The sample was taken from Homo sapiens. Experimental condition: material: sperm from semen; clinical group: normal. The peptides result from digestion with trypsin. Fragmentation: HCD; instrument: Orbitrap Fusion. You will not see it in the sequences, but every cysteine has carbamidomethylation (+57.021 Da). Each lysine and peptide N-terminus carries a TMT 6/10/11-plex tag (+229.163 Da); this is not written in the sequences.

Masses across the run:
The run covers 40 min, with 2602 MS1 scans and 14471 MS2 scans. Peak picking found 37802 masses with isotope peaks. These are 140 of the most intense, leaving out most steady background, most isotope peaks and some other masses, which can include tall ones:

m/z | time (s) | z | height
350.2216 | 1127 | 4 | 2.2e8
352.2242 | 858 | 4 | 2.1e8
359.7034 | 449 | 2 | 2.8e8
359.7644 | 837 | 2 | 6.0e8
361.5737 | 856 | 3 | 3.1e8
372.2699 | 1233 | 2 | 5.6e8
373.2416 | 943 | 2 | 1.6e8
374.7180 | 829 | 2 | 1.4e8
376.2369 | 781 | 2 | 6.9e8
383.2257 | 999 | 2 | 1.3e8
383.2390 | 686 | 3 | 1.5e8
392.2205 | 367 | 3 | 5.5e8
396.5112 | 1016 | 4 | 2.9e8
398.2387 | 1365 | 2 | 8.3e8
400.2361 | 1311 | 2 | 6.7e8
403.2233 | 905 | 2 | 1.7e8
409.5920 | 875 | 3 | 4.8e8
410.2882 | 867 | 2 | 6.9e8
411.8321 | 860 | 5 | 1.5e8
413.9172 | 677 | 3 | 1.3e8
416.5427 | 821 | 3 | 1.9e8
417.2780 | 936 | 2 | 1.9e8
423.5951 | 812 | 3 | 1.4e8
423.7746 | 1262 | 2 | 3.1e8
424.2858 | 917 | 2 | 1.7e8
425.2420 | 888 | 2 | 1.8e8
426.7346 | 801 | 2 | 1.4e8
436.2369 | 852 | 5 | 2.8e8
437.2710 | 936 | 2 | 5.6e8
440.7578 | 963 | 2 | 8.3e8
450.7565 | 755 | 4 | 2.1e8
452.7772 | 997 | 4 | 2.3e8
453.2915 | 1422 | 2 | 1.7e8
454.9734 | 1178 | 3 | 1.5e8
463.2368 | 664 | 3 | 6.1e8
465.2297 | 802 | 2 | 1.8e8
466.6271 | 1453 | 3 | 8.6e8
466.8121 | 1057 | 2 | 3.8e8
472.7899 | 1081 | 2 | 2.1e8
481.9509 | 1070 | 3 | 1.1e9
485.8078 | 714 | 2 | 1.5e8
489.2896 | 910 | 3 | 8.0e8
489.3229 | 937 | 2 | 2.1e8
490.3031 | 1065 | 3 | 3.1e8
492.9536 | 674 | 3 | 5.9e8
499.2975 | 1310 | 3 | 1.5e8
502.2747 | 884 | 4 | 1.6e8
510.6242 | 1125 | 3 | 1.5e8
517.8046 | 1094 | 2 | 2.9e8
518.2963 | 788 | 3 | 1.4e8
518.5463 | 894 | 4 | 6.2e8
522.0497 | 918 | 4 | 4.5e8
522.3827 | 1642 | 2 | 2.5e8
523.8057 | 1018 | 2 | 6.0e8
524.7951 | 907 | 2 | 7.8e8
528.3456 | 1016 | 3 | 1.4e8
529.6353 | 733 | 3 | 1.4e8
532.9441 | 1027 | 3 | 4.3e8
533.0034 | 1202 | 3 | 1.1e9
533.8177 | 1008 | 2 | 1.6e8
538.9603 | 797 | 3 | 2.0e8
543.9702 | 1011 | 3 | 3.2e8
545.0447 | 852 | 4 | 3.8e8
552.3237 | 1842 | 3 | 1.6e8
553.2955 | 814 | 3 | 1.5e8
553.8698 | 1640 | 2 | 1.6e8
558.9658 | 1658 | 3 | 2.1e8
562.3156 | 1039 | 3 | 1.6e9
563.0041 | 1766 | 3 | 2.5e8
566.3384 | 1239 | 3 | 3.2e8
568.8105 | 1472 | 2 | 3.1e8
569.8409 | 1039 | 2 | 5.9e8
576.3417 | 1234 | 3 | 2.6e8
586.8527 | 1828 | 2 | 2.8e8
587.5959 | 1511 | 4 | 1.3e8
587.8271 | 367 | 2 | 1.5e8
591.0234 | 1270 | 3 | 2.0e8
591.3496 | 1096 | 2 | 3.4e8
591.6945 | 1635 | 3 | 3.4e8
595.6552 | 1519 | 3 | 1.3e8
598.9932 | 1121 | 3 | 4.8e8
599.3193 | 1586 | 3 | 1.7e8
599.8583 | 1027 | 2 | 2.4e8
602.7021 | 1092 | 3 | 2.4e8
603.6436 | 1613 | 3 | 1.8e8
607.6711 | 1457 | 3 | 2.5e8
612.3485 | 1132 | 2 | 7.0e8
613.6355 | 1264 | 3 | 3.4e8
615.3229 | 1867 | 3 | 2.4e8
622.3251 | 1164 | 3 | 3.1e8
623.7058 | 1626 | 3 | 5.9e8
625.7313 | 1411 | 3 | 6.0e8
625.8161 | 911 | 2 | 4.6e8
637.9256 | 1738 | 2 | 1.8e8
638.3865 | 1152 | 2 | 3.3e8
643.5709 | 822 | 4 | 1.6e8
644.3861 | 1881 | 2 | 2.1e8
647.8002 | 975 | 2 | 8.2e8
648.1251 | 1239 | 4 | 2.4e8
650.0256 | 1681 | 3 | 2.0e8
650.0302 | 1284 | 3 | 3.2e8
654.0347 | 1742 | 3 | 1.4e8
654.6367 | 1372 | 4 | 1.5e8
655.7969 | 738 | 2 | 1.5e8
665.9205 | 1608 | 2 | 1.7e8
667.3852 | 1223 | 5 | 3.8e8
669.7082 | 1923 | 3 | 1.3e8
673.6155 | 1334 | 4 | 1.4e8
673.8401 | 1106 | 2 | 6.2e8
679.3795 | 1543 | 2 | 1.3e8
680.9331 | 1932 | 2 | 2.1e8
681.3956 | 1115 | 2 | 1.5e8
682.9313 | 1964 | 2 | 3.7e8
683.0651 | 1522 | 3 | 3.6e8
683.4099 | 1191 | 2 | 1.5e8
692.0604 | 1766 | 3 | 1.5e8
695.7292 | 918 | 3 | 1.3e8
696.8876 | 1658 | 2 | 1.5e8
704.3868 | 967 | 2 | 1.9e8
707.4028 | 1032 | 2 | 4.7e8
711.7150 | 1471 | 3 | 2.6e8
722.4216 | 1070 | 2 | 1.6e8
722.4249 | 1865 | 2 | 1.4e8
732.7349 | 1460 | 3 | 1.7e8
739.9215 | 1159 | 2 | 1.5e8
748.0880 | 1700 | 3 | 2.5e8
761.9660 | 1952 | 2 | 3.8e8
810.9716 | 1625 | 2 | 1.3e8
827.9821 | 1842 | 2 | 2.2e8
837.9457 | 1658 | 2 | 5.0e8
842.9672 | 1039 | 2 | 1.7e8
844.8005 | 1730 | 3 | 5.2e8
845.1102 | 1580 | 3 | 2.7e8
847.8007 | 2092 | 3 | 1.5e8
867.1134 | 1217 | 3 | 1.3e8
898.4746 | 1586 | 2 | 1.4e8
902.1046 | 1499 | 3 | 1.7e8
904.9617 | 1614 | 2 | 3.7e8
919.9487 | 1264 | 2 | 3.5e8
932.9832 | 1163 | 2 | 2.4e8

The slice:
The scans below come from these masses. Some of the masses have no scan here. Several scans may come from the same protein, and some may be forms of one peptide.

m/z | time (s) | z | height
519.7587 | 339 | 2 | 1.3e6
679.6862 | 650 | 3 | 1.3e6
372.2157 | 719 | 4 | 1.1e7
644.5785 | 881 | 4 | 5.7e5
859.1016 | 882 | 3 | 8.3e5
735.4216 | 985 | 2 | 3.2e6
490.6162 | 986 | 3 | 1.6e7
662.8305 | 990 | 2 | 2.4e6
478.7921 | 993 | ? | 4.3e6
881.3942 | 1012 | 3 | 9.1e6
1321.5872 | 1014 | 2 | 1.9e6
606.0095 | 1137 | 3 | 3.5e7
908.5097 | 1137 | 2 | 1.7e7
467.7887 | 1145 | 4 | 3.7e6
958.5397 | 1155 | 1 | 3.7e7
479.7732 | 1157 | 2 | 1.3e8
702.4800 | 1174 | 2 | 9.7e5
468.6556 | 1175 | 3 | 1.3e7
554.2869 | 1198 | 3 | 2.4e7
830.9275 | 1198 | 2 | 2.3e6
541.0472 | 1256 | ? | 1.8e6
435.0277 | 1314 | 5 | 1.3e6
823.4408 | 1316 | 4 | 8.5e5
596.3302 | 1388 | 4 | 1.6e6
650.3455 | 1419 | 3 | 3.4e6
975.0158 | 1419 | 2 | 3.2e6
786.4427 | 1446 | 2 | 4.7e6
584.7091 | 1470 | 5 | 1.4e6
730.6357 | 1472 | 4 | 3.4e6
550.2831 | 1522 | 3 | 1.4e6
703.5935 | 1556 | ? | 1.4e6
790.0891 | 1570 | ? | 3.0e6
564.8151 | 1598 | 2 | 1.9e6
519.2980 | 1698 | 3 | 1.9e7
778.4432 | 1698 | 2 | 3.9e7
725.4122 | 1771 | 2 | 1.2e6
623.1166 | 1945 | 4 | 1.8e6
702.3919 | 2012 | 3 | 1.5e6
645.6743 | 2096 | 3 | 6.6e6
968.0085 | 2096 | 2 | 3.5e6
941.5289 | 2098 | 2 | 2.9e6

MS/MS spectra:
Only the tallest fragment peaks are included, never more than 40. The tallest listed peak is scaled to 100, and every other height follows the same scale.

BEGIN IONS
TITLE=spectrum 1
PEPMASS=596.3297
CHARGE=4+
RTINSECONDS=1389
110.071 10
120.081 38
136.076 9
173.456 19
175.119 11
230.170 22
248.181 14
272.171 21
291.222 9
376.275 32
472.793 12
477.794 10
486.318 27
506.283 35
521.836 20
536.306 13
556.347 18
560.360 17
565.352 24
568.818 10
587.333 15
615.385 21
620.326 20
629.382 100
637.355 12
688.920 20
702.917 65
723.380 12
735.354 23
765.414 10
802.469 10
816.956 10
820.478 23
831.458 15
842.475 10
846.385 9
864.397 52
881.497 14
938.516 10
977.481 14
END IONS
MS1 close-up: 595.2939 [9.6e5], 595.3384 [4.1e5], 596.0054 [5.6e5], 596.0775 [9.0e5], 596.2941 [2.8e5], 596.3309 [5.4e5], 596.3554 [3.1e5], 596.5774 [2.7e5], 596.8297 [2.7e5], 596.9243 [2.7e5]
Ions assigned: {"y1 +R": 175.119, "y2 +P": 272.171, "y4 +PH": 506.283, "y5 +N": 620.326, "y6 +D": 735.354, "y7 +E": 864.397, "y8 +I": 977.481, "b5 2+": 486.318, "b6 2+ +A": 521.836, "b7 2+ +S": 565.352, "b8 2+ +Q": 629.382, "b9 2+ +F": 702.917, "b12 2+ +IED": 881.497, "b13 2+ +N": 938.516, "y7-H2O": 846.385, "b7-H2O 2+": 556.347, "H immonium": 110.071, "F immonium": 120.081, "whole tag": 230.170}
Proposed peptide: VGIKDASQFIEDNPHPR as its M+1 isotope - 0.99

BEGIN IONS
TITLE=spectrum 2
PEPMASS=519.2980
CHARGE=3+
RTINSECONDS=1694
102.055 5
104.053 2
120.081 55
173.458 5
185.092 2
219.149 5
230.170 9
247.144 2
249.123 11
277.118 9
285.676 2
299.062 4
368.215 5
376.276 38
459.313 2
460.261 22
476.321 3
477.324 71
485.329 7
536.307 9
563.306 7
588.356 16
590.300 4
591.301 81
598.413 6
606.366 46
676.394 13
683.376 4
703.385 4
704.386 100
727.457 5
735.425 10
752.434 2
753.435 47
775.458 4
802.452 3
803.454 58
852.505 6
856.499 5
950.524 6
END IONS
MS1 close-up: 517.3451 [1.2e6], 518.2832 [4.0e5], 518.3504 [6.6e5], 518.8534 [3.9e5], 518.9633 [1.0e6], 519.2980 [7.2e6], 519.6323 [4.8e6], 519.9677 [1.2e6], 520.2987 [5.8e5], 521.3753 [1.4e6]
Ions assigned: {"y1 +K": 376.276, "y2 +T": 477.324, "y3 +E": 606.366, "y4 +F": 753.435, "y5 +V": 852.505, "b2 +TE": 460.261, "b3 +M": 591.301, "b4 +I": 704.386, "b5 +V": 803.454, "b6 +F": 950.524, "y2-H2O": 459.313, "y3-H2O": 588.356, "y4-H2O": 735.425, "y4-H2O 2+": 368.215, "a3": 563.306, "a4": 676.394, "a5": 775.458, "int. VF-CO": 219.149, "int. VF": 247.144, "int. FE-CO": 249.123, "int. FE": 277.118, "E immonium": 102.055, "M immonium": 104.053, "F immonium": 120.081, "whole tag": 230.170}
Proposed peptide: TEMIVFETK - 0.99

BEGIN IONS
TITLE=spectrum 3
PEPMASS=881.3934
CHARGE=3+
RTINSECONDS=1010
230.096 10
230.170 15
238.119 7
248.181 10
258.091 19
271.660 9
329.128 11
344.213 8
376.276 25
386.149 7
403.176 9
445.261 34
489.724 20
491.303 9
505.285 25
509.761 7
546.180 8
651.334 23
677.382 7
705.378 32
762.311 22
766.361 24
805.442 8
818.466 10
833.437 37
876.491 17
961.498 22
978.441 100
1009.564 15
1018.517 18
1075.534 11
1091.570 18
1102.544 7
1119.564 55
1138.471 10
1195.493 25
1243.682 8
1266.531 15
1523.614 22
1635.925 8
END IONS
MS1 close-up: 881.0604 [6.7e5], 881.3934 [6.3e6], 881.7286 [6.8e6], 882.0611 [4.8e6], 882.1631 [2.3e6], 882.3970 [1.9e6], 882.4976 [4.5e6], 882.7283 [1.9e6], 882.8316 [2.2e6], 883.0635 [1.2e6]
Ions assigned: {"y1 +K": 376.276, "y2 +D": 491.303, "y3 +C": 651.334, "y4 +D": 766.361, "y6 +PD": 978.441, "y6 2+": 489.724, "y7 +C": 1138.471, "y8 +G": 1195.493, "y9 +A": 1266.531, "y11 +PC": 1523.614, "y11 2+": 762.311, "b1 +N": 344.213, "b2 +T": 445.261, "b4 +PY": 705.378, "b5 +Q": 833.437, "b6 +Q": 961.498, "b7 +G": 1018.517, "b8 +T": 1119.564, "b8-NH3": 1102.544, "a4": 677.382, "a5": 805.442, "a8": 1091.570, "int. PC-CO": 230.096, "int. PC": 258.091, "int. PCA": 329.128, "int. PCAG": 386.149, "int. PCAGC": 546.180, "whole tag": 230.170}
Proposed peptide: NTPYQQGTPCAGCPDDCDK - 0.99

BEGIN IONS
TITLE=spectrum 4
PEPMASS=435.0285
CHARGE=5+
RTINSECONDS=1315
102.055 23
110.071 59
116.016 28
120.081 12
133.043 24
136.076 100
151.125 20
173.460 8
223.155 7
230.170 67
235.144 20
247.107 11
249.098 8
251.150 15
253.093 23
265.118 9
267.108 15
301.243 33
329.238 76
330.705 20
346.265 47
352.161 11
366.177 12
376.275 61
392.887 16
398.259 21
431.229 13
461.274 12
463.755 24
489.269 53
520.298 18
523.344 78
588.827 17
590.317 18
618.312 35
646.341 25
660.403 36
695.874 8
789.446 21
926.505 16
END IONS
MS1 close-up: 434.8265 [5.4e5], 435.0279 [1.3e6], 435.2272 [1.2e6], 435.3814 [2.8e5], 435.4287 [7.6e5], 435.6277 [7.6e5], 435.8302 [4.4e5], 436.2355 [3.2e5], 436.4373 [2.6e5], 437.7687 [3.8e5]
Ions assigned: {"y1 +K": 376.275, "y2 +F": 523.344, "y3 +H": 660.403, "y3 2+": 330.705, "y4 +E": 789.446, "y5 +H": 926.505, "y5 2+": 463.755, "y6 2+ +L": 520.298, "y7 2+ +H": 588.827, "y7 3+": 392.887, "y8 2+ +D": 646.341, "y8 3+": 431.229, "y9 2+ +V": 695.874, "b1 +V": 329.238, "b2 +C": 489.269, "b3 +E": 618.312, "a1": 301.243, "a2": 461.274, "a3": 590.317, "int. HL-CO": 223.155, "int. HE-H2O": 249.098, "int. HL": 251.150, "int. DH": 253.093, "int. HE": 267.108, "int. VDH": 352.161, "int. DHL": 366.177, "E immonium": 102.055, "H immonium": 110.071, "F immonium": 120.081, "C(cam) immonium": 133.043, "Y immonium": 136.076, "whole tag": 230.170}
Proposed peptide: VCEYVDHLHEHFK - 0.99

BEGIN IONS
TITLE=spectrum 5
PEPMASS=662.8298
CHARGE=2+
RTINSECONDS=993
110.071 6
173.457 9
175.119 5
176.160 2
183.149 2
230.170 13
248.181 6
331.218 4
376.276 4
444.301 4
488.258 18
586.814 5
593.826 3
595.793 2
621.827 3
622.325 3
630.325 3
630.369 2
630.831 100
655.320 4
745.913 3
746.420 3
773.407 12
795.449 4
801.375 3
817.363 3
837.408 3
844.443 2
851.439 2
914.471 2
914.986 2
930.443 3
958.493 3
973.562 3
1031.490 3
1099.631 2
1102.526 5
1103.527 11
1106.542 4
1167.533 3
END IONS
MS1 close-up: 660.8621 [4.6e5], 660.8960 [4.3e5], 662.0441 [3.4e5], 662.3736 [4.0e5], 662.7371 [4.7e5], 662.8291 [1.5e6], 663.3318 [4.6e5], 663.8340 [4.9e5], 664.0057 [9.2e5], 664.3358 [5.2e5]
Ions assigned: {"y1 +R": 175.119, "y4 +ANQ": 488.258, "b1 +T": 331.218, "b2 +L": 444.301, "b5 +M(ox)MD": 837.408, "y7-CH4SO": 817.363, "y8-CH4SO": 930.443, "b5-CH4SO": 773.407, "b6-CH4SO": 844.443, "prec-CH4SO 2+": 630.831, "whole tag": 230.170}
Proposed peptide: TLM(ox)MDANQR - 0.55 / TLMM(ox)DANQR - 0.30
Too few site-determining ions to place the modification firmly.

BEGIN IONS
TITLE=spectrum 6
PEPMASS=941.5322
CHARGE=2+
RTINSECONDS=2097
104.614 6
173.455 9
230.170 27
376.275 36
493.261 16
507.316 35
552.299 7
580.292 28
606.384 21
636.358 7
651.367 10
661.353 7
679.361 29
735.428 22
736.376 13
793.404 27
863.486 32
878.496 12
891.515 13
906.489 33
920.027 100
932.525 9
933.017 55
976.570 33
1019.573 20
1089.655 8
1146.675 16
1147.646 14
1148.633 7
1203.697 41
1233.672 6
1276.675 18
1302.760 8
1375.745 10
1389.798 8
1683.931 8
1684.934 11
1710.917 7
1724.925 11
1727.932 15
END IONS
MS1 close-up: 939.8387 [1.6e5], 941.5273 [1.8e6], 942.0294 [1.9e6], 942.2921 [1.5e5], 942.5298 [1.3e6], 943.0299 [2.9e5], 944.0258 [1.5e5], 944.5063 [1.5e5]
Ions assigned: none
Proposed peptide: no peptide assigned

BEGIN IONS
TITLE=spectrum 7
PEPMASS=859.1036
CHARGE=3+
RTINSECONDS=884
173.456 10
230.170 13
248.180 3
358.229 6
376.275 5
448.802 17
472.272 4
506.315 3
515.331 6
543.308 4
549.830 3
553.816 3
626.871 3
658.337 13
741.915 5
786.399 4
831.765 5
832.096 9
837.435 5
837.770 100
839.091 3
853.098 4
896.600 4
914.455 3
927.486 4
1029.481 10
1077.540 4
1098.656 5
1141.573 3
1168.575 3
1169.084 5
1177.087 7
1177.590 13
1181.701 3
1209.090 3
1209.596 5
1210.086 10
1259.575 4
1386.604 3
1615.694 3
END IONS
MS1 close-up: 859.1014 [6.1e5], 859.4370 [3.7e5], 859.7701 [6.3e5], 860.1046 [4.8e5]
Ions assigned: {"y1 +K": 376.275, "y3 +YK": 896.600, "y3 2+": 448.802, "y4 2+ +D": 506.315, "y5 +S": 1098.656, "y5 2+": 549.830, "b1 +Q": 358.229, "b2 +N": 472.272, "b3 +A": 543.308, "b4 +D": 658.337, "b5 +Q": 786.399, "b6 +Q": 914.455, "b7 +D": 1029.481, "b9 +TE": 1259.575, "y6-CH4SO": 1181.701, "b13-CH4SO": 1615.694, "prec-CH4SO 3+": 837.770, "prec-H2O 3+": 853.098, "whole tag": 230.170}
Proposed peptide: QNADQQDTEAM(ox)SDYKK - 0.99

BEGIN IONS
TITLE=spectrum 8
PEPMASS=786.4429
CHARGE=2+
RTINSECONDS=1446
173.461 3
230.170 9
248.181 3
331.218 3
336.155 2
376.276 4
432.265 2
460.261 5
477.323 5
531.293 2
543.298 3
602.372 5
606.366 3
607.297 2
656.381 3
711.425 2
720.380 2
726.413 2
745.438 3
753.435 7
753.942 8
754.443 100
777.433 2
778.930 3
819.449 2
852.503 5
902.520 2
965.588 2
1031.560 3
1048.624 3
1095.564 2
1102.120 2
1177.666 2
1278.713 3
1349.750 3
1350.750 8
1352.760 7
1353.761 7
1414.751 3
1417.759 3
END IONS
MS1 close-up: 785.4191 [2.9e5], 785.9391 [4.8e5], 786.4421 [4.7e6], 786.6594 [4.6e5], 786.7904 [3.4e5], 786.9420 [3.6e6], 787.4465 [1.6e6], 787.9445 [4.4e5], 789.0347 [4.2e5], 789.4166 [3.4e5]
Compared with scan 2, the neutral mass is about 16.00 Da heavier. Recurring here: scan 2's b2, y1, y2, y3, y4 and y5. Shifted by that mass: that scan's b3 to 607.297, b4 to 720.380, b5 to 819.449.
Ions assigned: {"y1 +K": 376.276, "y2 +T": 477.323, "y3 +E": 606.366, "y4 +F": 753.435, "y5 +V": 852.503, "y6 +I": 965.588, "b1 +T": 331.218, "b2 +E": 460.261, "b3 +M(ox)": 607.297, "b4 +I": 720.380, "b5 +V": 819.449, "b7 +FE": 1095.564, "y7-CH4SO": 1048.624, "y8-CH4SO": 1177.666, "b3-CH4SO": 543.298, "b4-CH4SO": 656.381, "b6-CH4SO": 902.520, "b7-CH4SO": 1031.560, "a2": 432.265, "prec-CH4SO 2+": 754.443, "prec-H2O 2+": 777.433, "whole tag": 230.170}
Proposed peptide: TEM(ox)IVFETK - 0.99

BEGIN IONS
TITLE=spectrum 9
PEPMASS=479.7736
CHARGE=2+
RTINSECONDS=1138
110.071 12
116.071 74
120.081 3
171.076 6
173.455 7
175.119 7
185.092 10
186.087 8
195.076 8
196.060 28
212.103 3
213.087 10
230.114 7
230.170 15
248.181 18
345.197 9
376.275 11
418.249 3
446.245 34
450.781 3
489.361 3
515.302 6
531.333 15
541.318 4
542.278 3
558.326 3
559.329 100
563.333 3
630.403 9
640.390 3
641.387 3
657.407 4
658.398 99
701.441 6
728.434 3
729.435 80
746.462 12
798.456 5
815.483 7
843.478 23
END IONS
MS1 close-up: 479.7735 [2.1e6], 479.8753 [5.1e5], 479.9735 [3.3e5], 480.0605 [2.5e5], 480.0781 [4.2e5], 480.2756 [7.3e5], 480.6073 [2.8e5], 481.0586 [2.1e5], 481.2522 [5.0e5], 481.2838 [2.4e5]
Ions assigned: {"y1 +P": 116.071, "y2 +N": 230.114, "b1 +D": 345.197, "b2 +T": 446.245, "b3 +I": 559.329, "b4 +V": 658.398, "b5 +A": 729.435, "b6 +N": 843.478, "y2-H2O": 212.103, "y2-NH3": 213.087, "b3-H2O": 541.318, "b4-H2O": 640.390, "a2": 418.249, "a3": 531.333, "a4": 630.403, "a5": 701.441, "a6": 815.483, "int. AN": 186.087, "whole tag": 230.170}
Proposed peptide: DTIVANP - 0.99

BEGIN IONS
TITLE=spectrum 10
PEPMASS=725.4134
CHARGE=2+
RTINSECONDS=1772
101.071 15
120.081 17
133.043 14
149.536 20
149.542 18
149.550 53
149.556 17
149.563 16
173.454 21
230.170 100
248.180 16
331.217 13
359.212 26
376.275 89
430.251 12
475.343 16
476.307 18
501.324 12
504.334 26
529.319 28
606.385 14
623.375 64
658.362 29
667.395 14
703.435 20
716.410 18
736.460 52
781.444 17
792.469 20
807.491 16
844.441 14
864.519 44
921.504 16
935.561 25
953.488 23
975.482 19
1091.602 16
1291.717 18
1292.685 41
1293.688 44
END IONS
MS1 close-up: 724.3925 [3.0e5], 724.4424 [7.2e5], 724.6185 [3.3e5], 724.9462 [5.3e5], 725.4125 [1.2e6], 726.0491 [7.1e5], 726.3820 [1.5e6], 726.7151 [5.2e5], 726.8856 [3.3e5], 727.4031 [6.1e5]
Ions assigned: {"y1 +K": 376.275, "y2 +V": 475.343, "y3 +M": 606.385, "y4 +W": 792.469, "y5 +E": 921.504, "y7 +GI": 1091.602, "b1 +E": 359.212, "b3 +GI": 529.319, "b4 +E": 658.362, "b5 +W": 844.441, "b6 +M": 975.482, "a1": 331.217, "a3": 501.324, "prec-H2O 2+": 716.410, "whole tag": 230.170}
Proposed peptide: EGIEWMVK - 0.99

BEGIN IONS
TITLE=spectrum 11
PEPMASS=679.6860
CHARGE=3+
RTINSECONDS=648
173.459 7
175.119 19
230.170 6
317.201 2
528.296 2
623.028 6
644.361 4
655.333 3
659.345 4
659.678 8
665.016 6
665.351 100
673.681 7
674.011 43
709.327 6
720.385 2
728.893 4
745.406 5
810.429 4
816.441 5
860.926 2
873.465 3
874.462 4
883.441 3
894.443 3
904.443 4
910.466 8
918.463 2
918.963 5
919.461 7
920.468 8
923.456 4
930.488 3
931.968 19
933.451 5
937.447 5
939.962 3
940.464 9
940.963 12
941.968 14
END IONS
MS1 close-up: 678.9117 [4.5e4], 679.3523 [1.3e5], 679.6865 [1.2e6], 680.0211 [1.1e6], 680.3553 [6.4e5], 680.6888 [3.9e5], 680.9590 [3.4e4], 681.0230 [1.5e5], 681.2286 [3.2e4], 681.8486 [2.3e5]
Ions assigned: none
Proposed peptide: no confident match

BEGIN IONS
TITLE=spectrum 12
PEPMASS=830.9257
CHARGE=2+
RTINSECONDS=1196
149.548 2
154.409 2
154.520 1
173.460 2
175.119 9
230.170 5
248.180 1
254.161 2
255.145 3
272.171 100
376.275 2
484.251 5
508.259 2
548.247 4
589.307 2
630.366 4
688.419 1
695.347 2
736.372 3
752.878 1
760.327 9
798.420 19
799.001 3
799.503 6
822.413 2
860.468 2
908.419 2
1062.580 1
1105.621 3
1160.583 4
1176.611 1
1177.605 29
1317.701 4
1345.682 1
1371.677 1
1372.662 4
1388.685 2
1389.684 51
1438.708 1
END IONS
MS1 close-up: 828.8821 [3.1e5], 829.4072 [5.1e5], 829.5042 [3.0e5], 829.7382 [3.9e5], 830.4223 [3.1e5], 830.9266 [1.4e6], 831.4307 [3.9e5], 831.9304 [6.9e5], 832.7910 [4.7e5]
Ions assigned: {"y1 +R": 175.119, "y2 +P": 272.171, "y4 +PD": 484.251, "b4": 630.366, "b7 +FRE": 1062.580, "b8 +D": 1177.605, "b8 2+": 589.307, "b10 +PD": 1389.684, "b10 2+": 695.347, "y2-H2O": 254.161, "y2-NH3": 255.145, "b8-NH3": 1160.583, "b10-H2O": 1371.677, "b10-NH3": 1372.662, "prec-NH3 2+": 822.413, "int. DFRE": 548.247, "whole tag": 230.170}
Proposed peptide: LTADFREDPDPR - 0.90

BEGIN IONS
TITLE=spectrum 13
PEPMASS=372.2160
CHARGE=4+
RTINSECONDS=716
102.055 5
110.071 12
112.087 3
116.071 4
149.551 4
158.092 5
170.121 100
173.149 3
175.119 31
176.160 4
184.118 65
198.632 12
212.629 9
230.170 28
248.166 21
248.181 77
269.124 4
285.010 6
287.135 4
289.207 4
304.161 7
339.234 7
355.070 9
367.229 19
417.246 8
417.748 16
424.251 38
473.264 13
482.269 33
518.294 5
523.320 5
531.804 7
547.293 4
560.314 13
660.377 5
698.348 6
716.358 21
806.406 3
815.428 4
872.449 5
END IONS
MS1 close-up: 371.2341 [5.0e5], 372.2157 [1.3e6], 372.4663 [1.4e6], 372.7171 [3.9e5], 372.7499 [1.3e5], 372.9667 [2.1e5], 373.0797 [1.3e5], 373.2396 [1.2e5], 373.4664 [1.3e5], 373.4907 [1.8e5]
Ions assigned: {"y1 +R": 175.119, "b1 +H": 367.229, "b1 2+": 184.118, "y1-NH3": 158.092, "a1": 339.234, "E immonium": 102.055, "H immonium": 110.071, "R-NH3 immonium": 112.087, "whole tag": 230.170}
Proposed peptide: HREGEKDR as its M+1 isotope - 0.25 / other - 0.75

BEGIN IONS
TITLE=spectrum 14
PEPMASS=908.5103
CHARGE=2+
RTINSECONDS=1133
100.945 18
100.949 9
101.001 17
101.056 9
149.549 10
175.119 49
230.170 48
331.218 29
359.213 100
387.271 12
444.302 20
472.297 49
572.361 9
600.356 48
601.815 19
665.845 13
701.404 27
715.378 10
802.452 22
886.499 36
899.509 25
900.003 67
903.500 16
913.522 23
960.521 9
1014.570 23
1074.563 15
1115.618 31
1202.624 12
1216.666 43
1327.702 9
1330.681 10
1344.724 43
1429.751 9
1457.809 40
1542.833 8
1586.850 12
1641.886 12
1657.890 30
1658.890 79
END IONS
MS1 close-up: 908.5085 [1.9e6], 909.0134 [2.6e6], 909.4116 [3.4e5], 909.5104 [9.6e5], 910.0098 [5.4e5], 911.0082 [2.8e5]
Ions assigned: {"y1 +R": 175.119, "y3 +LV": 387.271, "y8": 913.522, "y9 +T": 1014.570, "y10 +T": 1115.618, "y11 +T": 1216.666, "y12 +Q": 1344.724, "y13 +I": 1457.809, "b1 +E": 359.213, "b2 +I": 472.297, "b3 +Q": 600.356, "b4 +T": 701.404, "b5 +T": 802.452, "b6 +T": 903.500, "b7 +G": 960.521, "b8 +N": 1074.563, "b9 +Q": 1202.624, "b10 +Q": 1330.681, "b11 +V": 1429.751, "b12 +L": 1542.833, "y12-NH3": 1327.702, "a1": 331.218, "a2": 444.302, "a3": 572.361, "prec-H2O 2+": 899.509, "prec-NH3 2+": 900.003, "whole tag": 230.170}
Proposed peptide: EIQTTTGNQQVLVR - 0.99

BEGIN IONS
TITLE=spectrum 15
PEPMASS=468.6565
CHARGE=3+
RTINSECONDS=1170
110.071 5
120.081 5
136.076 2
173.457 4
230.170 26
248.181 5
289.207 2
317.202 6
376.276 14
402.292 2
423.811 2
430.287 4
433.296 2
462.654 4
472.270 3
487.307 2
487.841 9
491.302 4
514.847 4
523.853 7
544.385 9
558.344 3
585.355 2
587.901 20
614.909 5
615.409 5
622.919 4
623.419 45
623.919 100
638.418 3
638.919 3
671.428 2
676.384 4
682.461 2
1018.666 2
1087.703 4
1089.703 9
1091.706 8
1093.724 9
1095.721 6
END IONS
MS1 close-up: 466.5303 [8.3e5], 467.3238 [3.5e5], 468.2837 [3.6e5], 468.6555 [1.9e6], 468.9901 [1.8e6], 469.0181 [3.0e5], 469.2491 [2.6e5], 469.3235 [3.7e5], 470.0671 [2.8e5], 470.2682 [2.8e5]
Ions assigned: {"y1 +K": 376.276, "y3 2+ +LK": 423.811, "y5 2+ +GA": 487.841, "y6 2+ +L": 544.385, "b1 +S": 317.202, "b2 +L": 430.287, "b3 +G": 487.307, "b4 +A": 558.344, "b5 +L": 671.428, "b6 2+ +K": 514.847, "a1": 289.207, "a2": 402.292, "prec-H2O 3+": 462.654, "whole tag": 230.170}
Proposed peptide: SLGALKK - 0.99

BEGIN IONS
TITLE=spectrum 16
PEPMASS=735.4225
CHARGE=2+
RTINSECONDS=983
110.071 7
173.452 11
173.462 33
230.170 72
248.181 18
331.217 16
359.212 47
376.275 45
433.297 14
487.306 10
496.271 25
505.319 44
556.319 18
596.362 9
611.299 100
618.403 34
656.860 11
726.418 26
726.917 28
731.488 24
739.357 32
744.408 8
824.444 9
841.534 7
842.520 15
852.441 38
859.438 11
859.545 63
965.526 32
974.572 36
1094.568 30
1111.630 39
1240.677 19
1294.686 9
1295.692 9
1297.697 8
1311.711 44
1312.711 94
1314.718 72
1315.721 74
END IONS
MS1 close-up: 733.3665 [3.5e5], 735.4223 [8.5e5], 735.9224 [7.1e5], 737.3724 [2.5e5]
Ions assigned: {"y1 +K": 376.275, "y2 +E": 505.319, "y3 +I": 618.403, "y4 +L": 731.488, "y5 +Q": 859.545, "y6 +D": 974.572, "y7 +H": 1111.630, "y7 2+": 556.319, "b1 +E": 359.212, "b2 +H": 496.271, "b3 +D": 611.299, "b4 +Q": 739.357, "b5 +L": 852.441, "b6 +I": 965.526, "b7 +E": 1094.568, "y2-H2O": 487.306, "y5-H2O": 841.534, "y5-NH3": 842.520, "a1": 331.217, "a5": 824.444, "prec-H2O 2+": 726.418, "H immonium": 110.071, "whole tag": 230.170, "prec-H2O 2+ isotope": 726.917}
Proposed peptide: EHDQLIEK - 0.99

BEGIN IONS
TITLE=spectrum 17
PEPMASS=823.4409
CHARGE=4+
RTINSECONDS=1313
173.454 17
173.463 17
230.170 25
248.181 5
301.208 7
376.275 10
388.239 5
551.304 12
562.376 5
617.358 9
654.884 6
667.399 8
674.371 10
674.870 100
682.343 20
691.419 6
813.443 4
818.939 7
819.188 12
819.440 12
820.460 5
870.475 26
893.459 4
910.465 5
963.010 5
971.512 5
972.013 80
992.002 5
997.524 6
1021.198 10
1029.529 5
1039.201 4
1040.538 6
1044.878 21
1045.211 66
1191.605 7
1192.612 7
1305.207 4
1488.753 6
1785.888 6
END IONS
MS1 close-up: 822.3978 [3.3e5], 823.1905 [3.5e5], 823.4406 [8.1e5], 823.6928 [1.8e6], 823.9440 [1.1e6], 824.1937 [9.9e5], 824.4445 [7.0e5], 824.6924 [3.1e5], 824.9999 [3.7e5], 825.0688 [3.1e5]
Ions assigned: {"y1 +K": 376.275, "y3 +SV": 562.376, "y4 +E": 691.419, "y5 +E": 820.460, "y7 2+ +MK": 654.884, "y10 2+ +STE": 813.443, "y13 2+ +PGY": 972.013, "y14 2+ +D": 1029.529, "y17 2+ +PPK": 1305.207, "y17 3+": 870.475, "y20 3+ +SYM": 997.524, "b1 +A": 301.208, "b2 +S": 388.239, "b3 +Y": 551.304, "b4 +M": 682.343, "b7 2+ +PPK": 617.358, "b8 2+ +D": 674.870, "b14 2+": 992.002, "b18 3+": 910.465, "y13-H2O 2+": 963.010, "prec-H2O 4+": 818.939, "prec-NH3 4+": 819.188, "int. PPKD": 667.399, "whole tag": 230.170, "prec-NH3 4+ isotope": 819.440}
Proposed peptide: ASYMPPKDPGYSTEMKEESVK - 0.99

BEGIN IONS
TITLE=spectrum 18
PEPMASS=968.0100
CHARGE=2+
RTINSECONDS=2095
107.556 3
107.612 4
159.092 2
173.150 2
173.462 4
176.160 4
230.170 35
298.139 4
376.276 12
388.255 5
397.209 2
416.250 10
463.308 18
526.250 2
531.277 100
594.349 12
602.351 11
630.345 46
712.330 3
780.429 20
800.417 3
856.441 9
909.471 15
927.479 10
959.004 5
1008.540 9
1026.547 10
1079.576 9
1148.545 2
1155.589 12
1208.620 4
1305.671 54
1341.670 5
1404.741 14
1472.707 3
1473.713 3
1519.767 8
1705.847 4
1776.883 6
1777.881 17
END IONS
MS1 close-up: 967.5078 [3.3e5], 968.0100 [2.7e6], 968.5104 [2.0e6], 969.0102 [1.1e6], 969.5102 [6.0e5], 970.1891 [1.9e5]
Ions assigned: {"y1 +K": 376.276, "y2 +S": 463.308, "y3 +M": 594.349, "y4 +W": 780.429, "y5 +E": 909.471, "y6 +V": 1008.540, "y7 +A": 1079.576, "y8 +E": 1208.620, "y9 +P": 1305.671, "y10 +V": 1404.741, "y11 +D": 1519.767, "b1 +W": 416.250, "b2 +D": 531.277, "b3 +V": 630.345, "b5 +PE": 856.441, "b6 +A": 927.479, "b7 +V": 1026.547, "b8 +E": 1155.589, "b9 +W": 1341.670, "b10 +M": 1472.707, "a1": 388.255, "a3": 602.351, "prec-H2O 2+": 959.004, "int. PEA": 298.139, "int. VPEA": 397.209, "int. PEAVE": 526.250, "int. PEAVEW": 712.330, "W immonium": 159.092, "whole tag": 230.170, "b10 isotope": 1473.713}
Proposed peptide: WDVPEAVEWMSK - 0.99

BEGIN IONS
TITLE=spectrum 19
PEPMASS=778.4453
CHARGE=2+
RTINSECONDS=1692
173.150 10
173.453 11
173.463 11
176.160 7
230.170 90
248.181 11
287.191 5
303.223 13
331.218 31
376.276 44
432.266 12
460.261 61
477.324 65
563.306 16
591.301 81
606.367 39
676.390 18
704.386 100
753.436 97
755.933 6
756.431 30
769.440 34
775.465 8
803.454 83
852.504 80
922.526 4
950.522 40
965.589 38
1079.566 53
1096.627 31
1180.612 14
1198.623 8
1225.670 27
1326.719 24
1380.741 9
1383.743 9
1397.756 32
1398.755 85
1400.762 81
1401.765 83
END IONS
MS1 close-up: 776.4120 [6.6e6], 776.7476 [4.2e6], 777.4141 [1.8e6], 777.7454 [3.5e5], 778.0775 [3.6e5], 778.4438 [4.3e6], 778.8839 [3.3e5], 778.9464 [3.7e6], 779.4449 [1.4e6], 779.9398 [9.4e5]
Same neutral mass as scan 2, at another charge and at about the same time. Shared peaks include scan 2's b4, b5, b6, y1, y2, y3, y4 and y5.
Ions assigned: {"y1 +K": 376.276, "y2 +T": 477.324, "y3 +E": 606.367, "y4 +F": 753.436, "y5 +V": 852.504, "y6 +I": 965.589, "y7 +M": 1096.627, "y8 +E": 1225.670, "b1 +T": 331.218, "b2 +E": 460.261, "b3 +M": 591.301, "b4 +I": 704.386, "b5 +V": 803.454, "b6 +F": 950.522, "b7 +E": 1079.566, "b8 +T": 1180.612, "a1": 303.223, "a2": 432.266, "a3": 563.306, "a4": 676.390, "a6": 922.526, "prec-H2O 2+": 769.440, "whole tag": 230.170}
Proposed peptide: TEMIVFETK - 0.99

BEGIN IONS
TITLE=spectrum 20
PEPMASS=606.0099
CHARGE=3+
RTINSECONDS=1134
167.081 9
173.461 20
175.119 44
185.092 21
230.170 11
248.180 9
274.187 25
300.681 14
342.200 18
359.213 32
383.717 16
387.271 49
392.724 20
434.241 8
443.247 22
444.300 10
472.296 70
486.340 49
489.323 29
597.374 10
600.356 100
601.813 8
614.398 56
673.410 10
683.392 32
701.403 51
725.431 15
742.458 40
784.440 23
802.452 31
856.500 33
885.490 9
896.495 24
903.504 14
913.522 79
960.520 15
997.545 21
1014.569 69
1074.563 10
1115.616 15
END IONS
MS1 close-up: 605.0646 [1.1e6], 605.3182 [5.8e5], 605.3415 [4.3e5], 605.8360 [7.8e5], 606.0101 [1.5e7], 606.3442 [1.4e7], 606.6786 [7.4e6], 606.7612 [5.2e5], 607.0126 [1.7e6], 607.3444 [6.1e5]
Same neutral mass as scan 14, in a different charge state and at about the same time. Shared peaks include that scan's b6, b7, b8, y1, y3, y8, y9 and y10.
Ions assigned: {"y1 +R": 175.119, "y2 +V": 274.187, "y3 +L": 387.271, "y4 +V": 486.340, "y5 +Q": 614.398, "y6 +Q": 742.458, "y7 +N": 856.500, "y8 +G": 913.522, "y9 +T": 1014.569, "y10 +T": 1115.616, "b1 +E": 359.213, "b2 +I": 472.296, "b3 +Q": 600.356, "b4 +T": 701.403, "b5 +T": 802.452, "b6 +T": 903.504, "b7 +G": 960.520, "b8 +N": 1074.563, "y5-NH3": 597.374, "y6-NH3": 725.431, "y8-NH3": 896.495, "y9-NH3": 997.545, "b4-H2O": 683.392, "b5-H2O": 784.440, "b6-H2O": 885.490, "a2": 444.300, "a4": 673.410, "whole tag": 230.170}
Proposed peptide: EIQTTTGNQQVLVR - 0.99

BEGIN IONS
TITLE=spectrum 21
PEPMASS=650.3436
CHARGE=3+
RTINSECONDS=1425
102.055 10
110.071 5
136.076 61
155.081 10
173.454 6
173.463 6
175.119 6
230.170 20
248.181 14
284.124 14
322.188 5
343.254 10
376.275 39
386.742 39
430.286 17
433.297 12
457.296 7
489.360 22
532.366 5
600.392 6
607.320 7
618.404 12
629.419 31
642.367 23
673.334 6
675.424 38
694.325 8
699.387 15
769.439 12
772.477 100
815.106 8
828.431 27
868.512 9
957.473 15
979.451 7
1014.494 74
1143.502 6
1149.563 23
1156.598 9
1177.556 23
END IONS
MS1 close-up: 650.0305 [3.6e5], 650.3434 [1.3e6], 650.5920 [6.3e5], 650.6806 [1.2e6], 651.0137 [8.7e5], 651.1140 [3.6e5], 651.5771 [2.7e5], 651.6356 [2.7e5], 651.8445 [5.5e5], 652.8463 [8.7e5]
Ions assigned: {"y1 +K": 376.275, "y2 +L": 489.360, "y3 +E": 618.404, "y4 +G": 675.424, "y5 +P": 772.477, "y5 2+": 386.742, "b1 +I": 343.254, "b2 +S": 430.286, "b4 +PD": 642.367, "b5 +G": 699.387, "b6 +E": 828.431, "b7 +E": 957.473, "b8 +G": 1014.494, "b9 +Y": 1177.556, "y3-H2O": 600.392, "a9": 1149.563, "int. PG": 155.081, "int. PGE": 284.124, "E immonium": 102.055, "Y immonium": 136.076, "whole tag": 230.170}
Proposed peptide: ISPDGEEGYPGELK - 0.99

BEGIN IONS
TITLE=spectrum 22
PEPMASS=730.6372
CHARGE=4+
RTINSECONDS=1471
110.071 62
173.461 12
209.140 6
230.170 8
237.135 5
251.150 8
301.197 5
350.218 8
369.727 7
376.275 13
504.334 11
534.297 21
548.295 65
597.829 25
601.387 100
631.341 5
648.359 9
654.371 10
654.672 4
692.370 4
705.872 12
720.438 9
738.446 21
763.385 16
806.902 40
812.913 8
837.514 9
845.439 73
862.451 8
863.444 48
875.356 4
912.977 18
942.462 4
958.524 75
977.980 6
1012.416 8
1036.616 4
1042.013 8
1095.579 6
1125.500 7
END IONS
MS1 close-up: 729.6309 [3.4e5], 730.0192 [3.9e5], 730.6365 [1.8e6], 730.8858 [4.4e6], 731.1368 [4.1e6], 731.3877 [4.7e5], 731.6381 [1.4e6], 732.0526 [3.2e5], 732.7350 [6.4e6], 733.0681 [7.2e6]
Ions assigned: {"y1 +K": 376.275, "y2 +Q": 504.334, "y3 +P": 601.387, "y3 2+": 301.197, "y4 +H": 738.446, "y4 2+": 369.727, "y5 +V": 837.514, "y7 +AQ": 1036.616, "y9 2+ +VC": 648.359, "y10 2+ +D": 705.872, "y11 2+ +N(deam)": 763.385, "y12 2+ +S": 806.902, "y13 2+ +I": 863.444, "y14 2+ +V": 912.977, "y15 3+ +H": 654.672, "y16 3+ +L": 692.370, "b3 +LQC": 631.341, "b5 +VD": 845.439, "b6 +L": 958.524, "b7 +H": 1095.579, "b7 2+": 548.295, "b8 2+ +V": 597.829, "b9 2+ +I": 654.371, "b12 2+ +SN(deam)D": 812.913, "b13 2+ +V": 862.451, "b14 2+ +C": 942.462, "b15 2+ +A": 977.980, "b16 2+ +Q": 1042.013, "y4-H2O": 720.438, "int. HV-CO": 209.140, "int. HV": 237.135, "int. LH": 251.150, "int. LHV": 350.218, "H immonium": 110.071, "whole tag": 230.170}
Proposed peptide: LQCVDLHVISN(deam)DVCAQVHPQK - 0.98

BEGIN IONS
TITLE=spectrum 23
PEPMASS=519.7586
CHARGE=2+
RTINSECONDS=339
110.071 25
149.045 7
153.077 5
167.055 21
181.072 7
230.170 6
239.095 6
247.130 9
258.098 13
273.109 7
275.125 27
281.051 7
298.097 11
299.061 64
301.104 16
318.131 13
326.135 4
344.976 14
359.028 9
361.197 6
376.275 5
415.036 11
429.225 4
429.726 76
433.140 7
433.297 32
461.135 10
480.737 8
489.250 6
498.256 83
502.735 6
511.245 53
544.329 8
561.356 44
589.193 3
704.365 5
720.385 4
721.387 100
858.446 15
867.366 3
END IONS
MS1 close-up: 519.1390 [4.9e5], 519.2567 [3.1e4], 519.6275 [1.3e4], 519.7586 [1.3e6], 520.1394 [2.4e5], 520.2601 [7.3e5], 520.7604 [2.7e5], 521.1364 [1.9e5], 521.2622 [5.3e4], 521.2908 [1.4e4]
Ions assigned: none
Proposed peptide: no peptide assigned

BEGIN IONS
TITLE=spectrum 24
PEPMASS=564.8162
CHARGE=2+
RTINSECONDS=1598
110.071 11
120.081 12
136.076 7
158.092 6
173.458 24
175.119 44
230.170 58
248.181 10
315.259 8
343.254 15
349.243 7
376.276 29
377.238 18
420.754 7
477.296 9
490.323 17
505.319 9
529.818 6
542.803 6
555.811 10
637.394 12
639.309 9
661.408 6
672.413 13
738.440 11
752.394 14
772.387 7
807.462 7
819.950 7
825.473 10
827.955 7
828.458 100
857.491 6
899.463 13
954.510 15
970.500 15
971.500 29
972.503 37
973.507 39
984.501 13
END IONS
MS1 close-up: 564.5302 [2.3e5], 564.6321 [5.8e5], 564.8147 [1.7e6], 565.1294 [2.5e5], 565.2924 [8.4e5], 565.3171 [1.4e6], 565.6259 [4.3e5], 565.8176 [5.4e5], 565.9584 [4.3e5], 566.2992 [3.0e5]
Ions assigned: {"y1 +R": 175.119, "y5": 639.309, "y6 +I": 752.394, "b1 +F": 377.238, "b2 +I": 490.323, "b3 +F": 637.394, "b4 +T": 738.440, "b5 +S": 825.473, "b6 +E": 954.510, "y1-NH3": 158.092, "b5-H2O": 807.462, "a1": 349.243, "prec-H2O 2+": 555.811, "F immonium": 120.081, "whole tag": 230.170}
Proposed peptide: FIFTSER - 0.99

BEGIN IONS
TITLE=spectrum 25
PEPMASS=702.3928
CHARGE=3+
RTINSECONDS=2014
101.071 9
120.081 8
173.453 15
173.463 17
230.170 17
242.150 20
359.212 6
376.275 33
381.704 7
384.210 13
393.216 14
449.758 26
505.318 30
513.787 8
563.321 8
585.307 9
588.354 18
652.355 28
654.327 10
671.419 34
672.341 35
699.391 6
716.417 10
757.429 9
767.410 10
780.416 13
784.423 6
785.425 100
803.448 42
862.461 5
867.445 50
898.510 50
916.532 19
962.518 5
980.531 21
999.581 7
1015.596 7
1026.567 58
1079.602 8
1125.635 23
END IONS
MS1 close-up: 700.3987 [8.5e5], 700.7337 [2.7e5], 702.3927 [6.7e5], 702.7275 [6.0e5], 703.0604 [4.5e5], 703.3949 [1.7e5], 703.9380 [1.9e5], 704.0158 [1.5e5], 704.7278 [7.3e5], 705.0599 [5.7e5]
Ions assigned: {"y1 +K": 376.275, "y2 +E": 505.318, "y3 +M(ox)": 652.355, "y4 +Q": 780.416, "y5 +S": 867.445, "y6 +L": 980.531, "y7 +V": 1079.602, "b1 +E": 359.212, "b3 +PE": 585.307, "b4 +S": 672.341, "b5 +I": 785.425, "b6 +L": 898.510, "b7 +Q": 1026.567, "b8 +V": 1125.635, "y3-CH4SO": 588.354, "y4-CH4SO": 716.417, "y4-H2O 2+": 381.704, "y5-CH4SO": 803.448, "y6-CH4SO": 916.532, "y6-H2O": 962.518, "y7-CH4SO": 1015.596, "b4-H2O": 654.327, "b5-H2O": 767.410, "a5": 757.429, "int. LQ": 242.150, "Q immonium": 101.071, "whole tag": 230.170}
Proposed peptide: EPESILQVLSQM(ox)EK - 0.99

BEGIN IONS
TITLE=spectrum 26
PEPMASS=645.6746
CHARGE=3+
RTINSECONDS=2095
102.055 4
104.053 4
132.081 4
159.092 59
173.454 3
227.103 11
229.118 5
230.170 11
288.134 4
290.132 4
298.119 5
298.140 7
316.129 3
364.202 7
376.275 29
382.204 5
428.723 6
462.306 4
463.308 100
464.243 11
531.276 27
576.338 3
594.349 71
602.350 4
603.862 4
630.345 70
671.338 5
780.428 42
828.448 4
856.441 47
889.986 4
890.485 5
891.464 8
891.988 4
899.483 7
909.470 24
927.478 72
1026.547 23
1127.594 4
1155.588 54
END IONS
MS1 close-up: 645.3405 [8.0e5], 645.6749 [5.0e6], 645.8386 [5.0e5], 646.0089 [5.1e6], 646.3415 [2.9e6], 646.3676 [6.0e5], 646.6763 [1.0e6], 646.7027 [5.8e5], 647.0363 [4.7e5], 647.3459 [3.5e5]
Same neutral mass as scan 18, in a different charge state and at about the same time. Recurring here: that scan's b6, b7, b8, y1, y2, y3, y4 and y5.
Ions assigned: {"y1 +K": 376.275, "y2 +S": 463.308, "y3 +M": 594.349, "y4 +W": 780.428, "y5 +E": 909.470, "b2 +WD": 531.276, "b3 +V": 630.345, "b5 +PE": 856.441, "b6 +A": 927.478, "b7 +V": 1026.547, "b8 +E": 1155.588, "y3-H2O": 576.338, "y4-NH3 2+": 382.204, "y5-H2O": 891.464, "a3": 602.350, "a5": 828.448, "a6": 899.483, "a8": 1127.594, "int. PE": 227.103, "int. VE": 229.118, "int. EW-CO": 288.134, "int. EW-H2O": 298.119, "int. PEA": 298.140, "int. EW": 316.129, "E immonium": 102.055, "M immonium": 104.053, "W immonium": 159.092, "whole tag": 230.170}
Proposed peptide: WDVPEAVEWMSK - 0.99

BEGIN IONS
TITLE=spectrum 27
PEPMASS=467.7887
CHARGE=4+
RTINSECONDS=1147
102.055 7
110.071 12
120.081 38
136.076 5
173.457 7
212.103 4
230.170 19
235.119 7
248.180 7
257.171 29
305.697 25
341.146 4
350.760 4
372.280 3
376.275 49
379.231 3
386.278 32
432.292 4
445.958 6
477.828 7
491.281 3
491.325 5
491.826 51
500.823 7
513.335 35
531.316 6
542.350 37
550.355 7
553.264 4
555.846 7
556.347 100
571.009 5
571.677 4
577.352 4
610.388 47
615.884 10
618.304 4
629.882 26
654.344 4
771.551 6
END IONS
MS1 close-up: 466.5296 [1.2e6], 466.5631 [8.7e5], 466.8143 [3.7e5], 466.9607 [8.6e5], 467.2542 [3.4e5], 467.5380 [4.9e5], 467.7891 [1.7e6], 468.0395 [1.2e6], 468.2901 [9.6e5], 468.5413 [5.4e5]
Ions assigned: {"y1 +K": 376.275, "y2 +H": 513.335, "y2 2+": 257.171, "y3 +P": 610.388, "y3 2+": 305.697, "y4 2+ +F": 379.231, "b2 2+ +KL": 350.760, "b3 +A": 771.551, "b3 2+": 386.278, "b5 2+ +PN": 491.826, "b6 2+ +E": 556.347, "b7 2+ +F": 629.882, "int. PN": 212.103, "int. PH": 235.119, "int. PNE": 341.146, "E immonium": 102.055, "H immonium": 110.071, "F immonium": 120.081, "whole tag": 230.170}
Proposed peptide: KLAPNEFPHK - 0.99

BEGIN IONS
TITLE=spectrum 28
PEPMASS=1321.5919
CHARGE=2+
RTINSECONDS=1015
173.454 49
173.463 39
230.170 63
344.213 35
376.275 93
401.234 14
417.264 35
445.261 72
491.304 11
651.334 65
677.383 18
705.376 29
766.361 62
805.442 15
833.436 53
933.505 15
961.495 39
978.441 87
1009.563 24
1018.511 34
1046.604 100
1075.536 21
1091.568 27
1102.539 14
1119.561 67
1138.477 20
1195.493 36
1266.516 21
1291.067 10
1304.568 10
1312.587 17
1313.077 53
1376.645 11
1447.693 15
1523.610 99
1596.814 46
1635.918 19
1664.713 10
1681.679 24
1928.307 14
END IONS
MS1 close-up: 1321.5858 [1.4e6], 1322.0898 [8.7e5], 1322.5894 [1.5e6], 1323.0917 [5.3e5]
Same neutral mass as scan 3, at another charge and at about the same time. Recurring here: scan 3's y1, y2, y3, y4, y6, y7, y8 and y11.
Ions assigned: {"y1 +K": 376.275, "y2 +D": 491.304, "y3 +C": 651.334, "y4 +D": 766.361, "y6 +PD": 978.441, "y7 +C": 1138.477, "y8 +G": 1195.493, "y11 +PCA": 1523.610, "y13 +GT": 1681.679, "b1 +N": 344.213, "b2 +T": 445.261, "b4 +PY": 705.376, "b5 +Q": 833.436, "b6 +Q": 961.495, "b7 +G": 1018.511, "b8 +T": 1119.561, "b10 +PC": 1376.645, "b11 +A": 1447.693, "b8-NH3": 1102.539, "a2": 417.264, "a4": 677.383, "a5": 805.442, "a6": 933.505, "a8": 1091.568, "prec-H2O 2+": 1312.587, "prec-NH3 2+": 1313.077, "whole tag": 230.170}
Proposed peptide: NTPYQQGTPCAGCPDDCDK - 0.99

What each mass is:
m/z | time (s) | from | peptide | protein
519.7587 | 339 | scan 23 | no label | -
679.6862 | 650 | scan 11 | no label | -
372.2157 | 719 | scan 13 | HREGEKDR as its M+1 isotope (only a guess) | -
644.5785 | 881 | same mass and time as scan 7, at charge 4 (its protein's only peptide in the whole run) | QNADQQDTEAM(ox)SDYKK | SPATA18 (rests on one peptide)
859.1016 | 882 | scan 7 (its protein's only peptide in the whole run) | QNADQQDTEAM(ox)SDYKK | SPATA18 (rests on one peptide)
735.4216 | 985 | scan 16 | EHDQLIEK | XPO1
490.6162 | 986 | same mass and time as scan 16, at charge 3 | EHDQLIEK | XPO1
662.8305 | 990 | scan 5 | TLM(ox)MDANQR (site uncertain) | ENOSF1
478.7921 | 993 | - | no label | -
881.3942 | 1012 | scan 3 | NTPYQQGTPCAGCPDDCDK | CRISP2
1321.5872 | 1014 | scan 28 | NTPYQQGTPCAGCPDDCDK | CRISP2
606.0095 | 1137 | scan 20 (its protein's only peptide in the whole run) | EIQTTTGNQQVLVR | RDH11 (rests on one peptide)
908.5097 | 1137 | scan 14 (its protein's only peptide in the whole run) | EIQTTTGNQQVLVR | RDH11 (rests on one peptide)
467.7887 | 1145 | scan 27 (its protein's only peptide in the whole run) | KLAPNEFPHK | SNX27 (rests on one peptide)
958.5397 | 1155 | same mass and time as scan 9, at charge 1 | DTIVANP | KLK3
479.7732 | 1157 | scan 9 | DTIVANP | KLK3
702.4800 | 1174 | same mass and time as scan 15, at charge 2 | SLGALKK | TBL2
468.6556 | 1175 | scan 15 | SLGALKK | TBL2
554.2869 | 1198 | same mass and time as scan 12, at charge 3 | LTADFREDPDPR | GOT1
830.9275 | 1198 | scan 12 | LTADFREDPDPR | GOT1
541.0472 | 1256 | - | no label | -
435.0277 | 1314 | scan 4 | VCEYVDHLHEHFK | ENOSF1
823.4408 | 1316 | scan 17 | ASYMPPKDPGYSTEMKEESVK | ENOSF1
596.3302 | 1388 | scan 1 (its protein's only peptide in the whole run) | VGIKDASQFIEDNPHPR as its M+1 isotope | WDR35 (rests on one peptide)
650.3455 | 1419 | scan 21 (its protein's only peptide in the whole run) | ISPDGEEGYPGELK | GALM (rests on one peptide)
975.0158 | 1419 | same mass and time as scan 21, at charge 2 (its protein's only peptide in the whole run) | ISPDGEEGYPGELK | GALM (rests on one peptide)
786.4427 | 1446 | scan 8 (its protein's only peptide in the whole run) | TEM(ox)IVFETK | GARIN3 (rests on one peptide)
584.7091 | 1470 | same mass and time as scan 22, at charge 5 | LQCVDLHVISN(deam)DVCAQVHPQK | KLK3
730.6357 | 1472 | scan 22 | LQCVDLHVISN(deam)DVCAQVHPQK | KLK3
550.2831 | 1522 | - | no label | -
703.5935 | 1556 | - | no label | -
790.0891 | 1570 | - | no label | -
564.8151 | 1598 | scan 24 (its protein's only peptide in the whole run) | FIFTSER | TRIM42 (rests on one peptide)
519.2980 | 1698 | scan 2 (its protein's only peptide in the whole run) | TEMIVFETK | GARIN3 (rests on one peptide)
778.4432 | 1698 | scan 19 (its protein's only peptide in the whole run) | TEMIVFETK | GARIN3 (rests on one peptide)
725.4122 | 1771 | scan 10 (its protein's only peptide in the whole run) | EGIEWMVK | ARFRP1 (rests on one peptide)
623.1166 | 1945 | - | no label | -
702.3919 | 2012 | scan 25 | EPESILQVLSQM(ox)EK | GOT1
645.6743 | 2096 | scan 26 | WDVPEAVEWMSK | ENOSF1
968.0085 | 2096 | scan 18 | WDVPEAVEWMSK | ENOSF1
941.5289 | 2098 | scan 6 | no label | -

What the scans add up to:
- Scans 4, 5, 17, 18 and 26: 4 peptides of Mitochondrial enolase superfamily member 1 (ENOSF1, Q7L5Y1). These scans cover residues 246-266, 384-396 and 404-424 of its 443 residues.
- Scans 9 and 22: 2 peptides of Prostate-specific antigen (KLK3, P07288). These scans cover residues 171-191 and 255-261 of its 261 residues.
- Scans 12 and 25: 2 peptides of Aspartate aminotransferase, cytoplasmic (GOT1, P17174). These scans cover residues 21-32 and 277-290 of its 413 residues.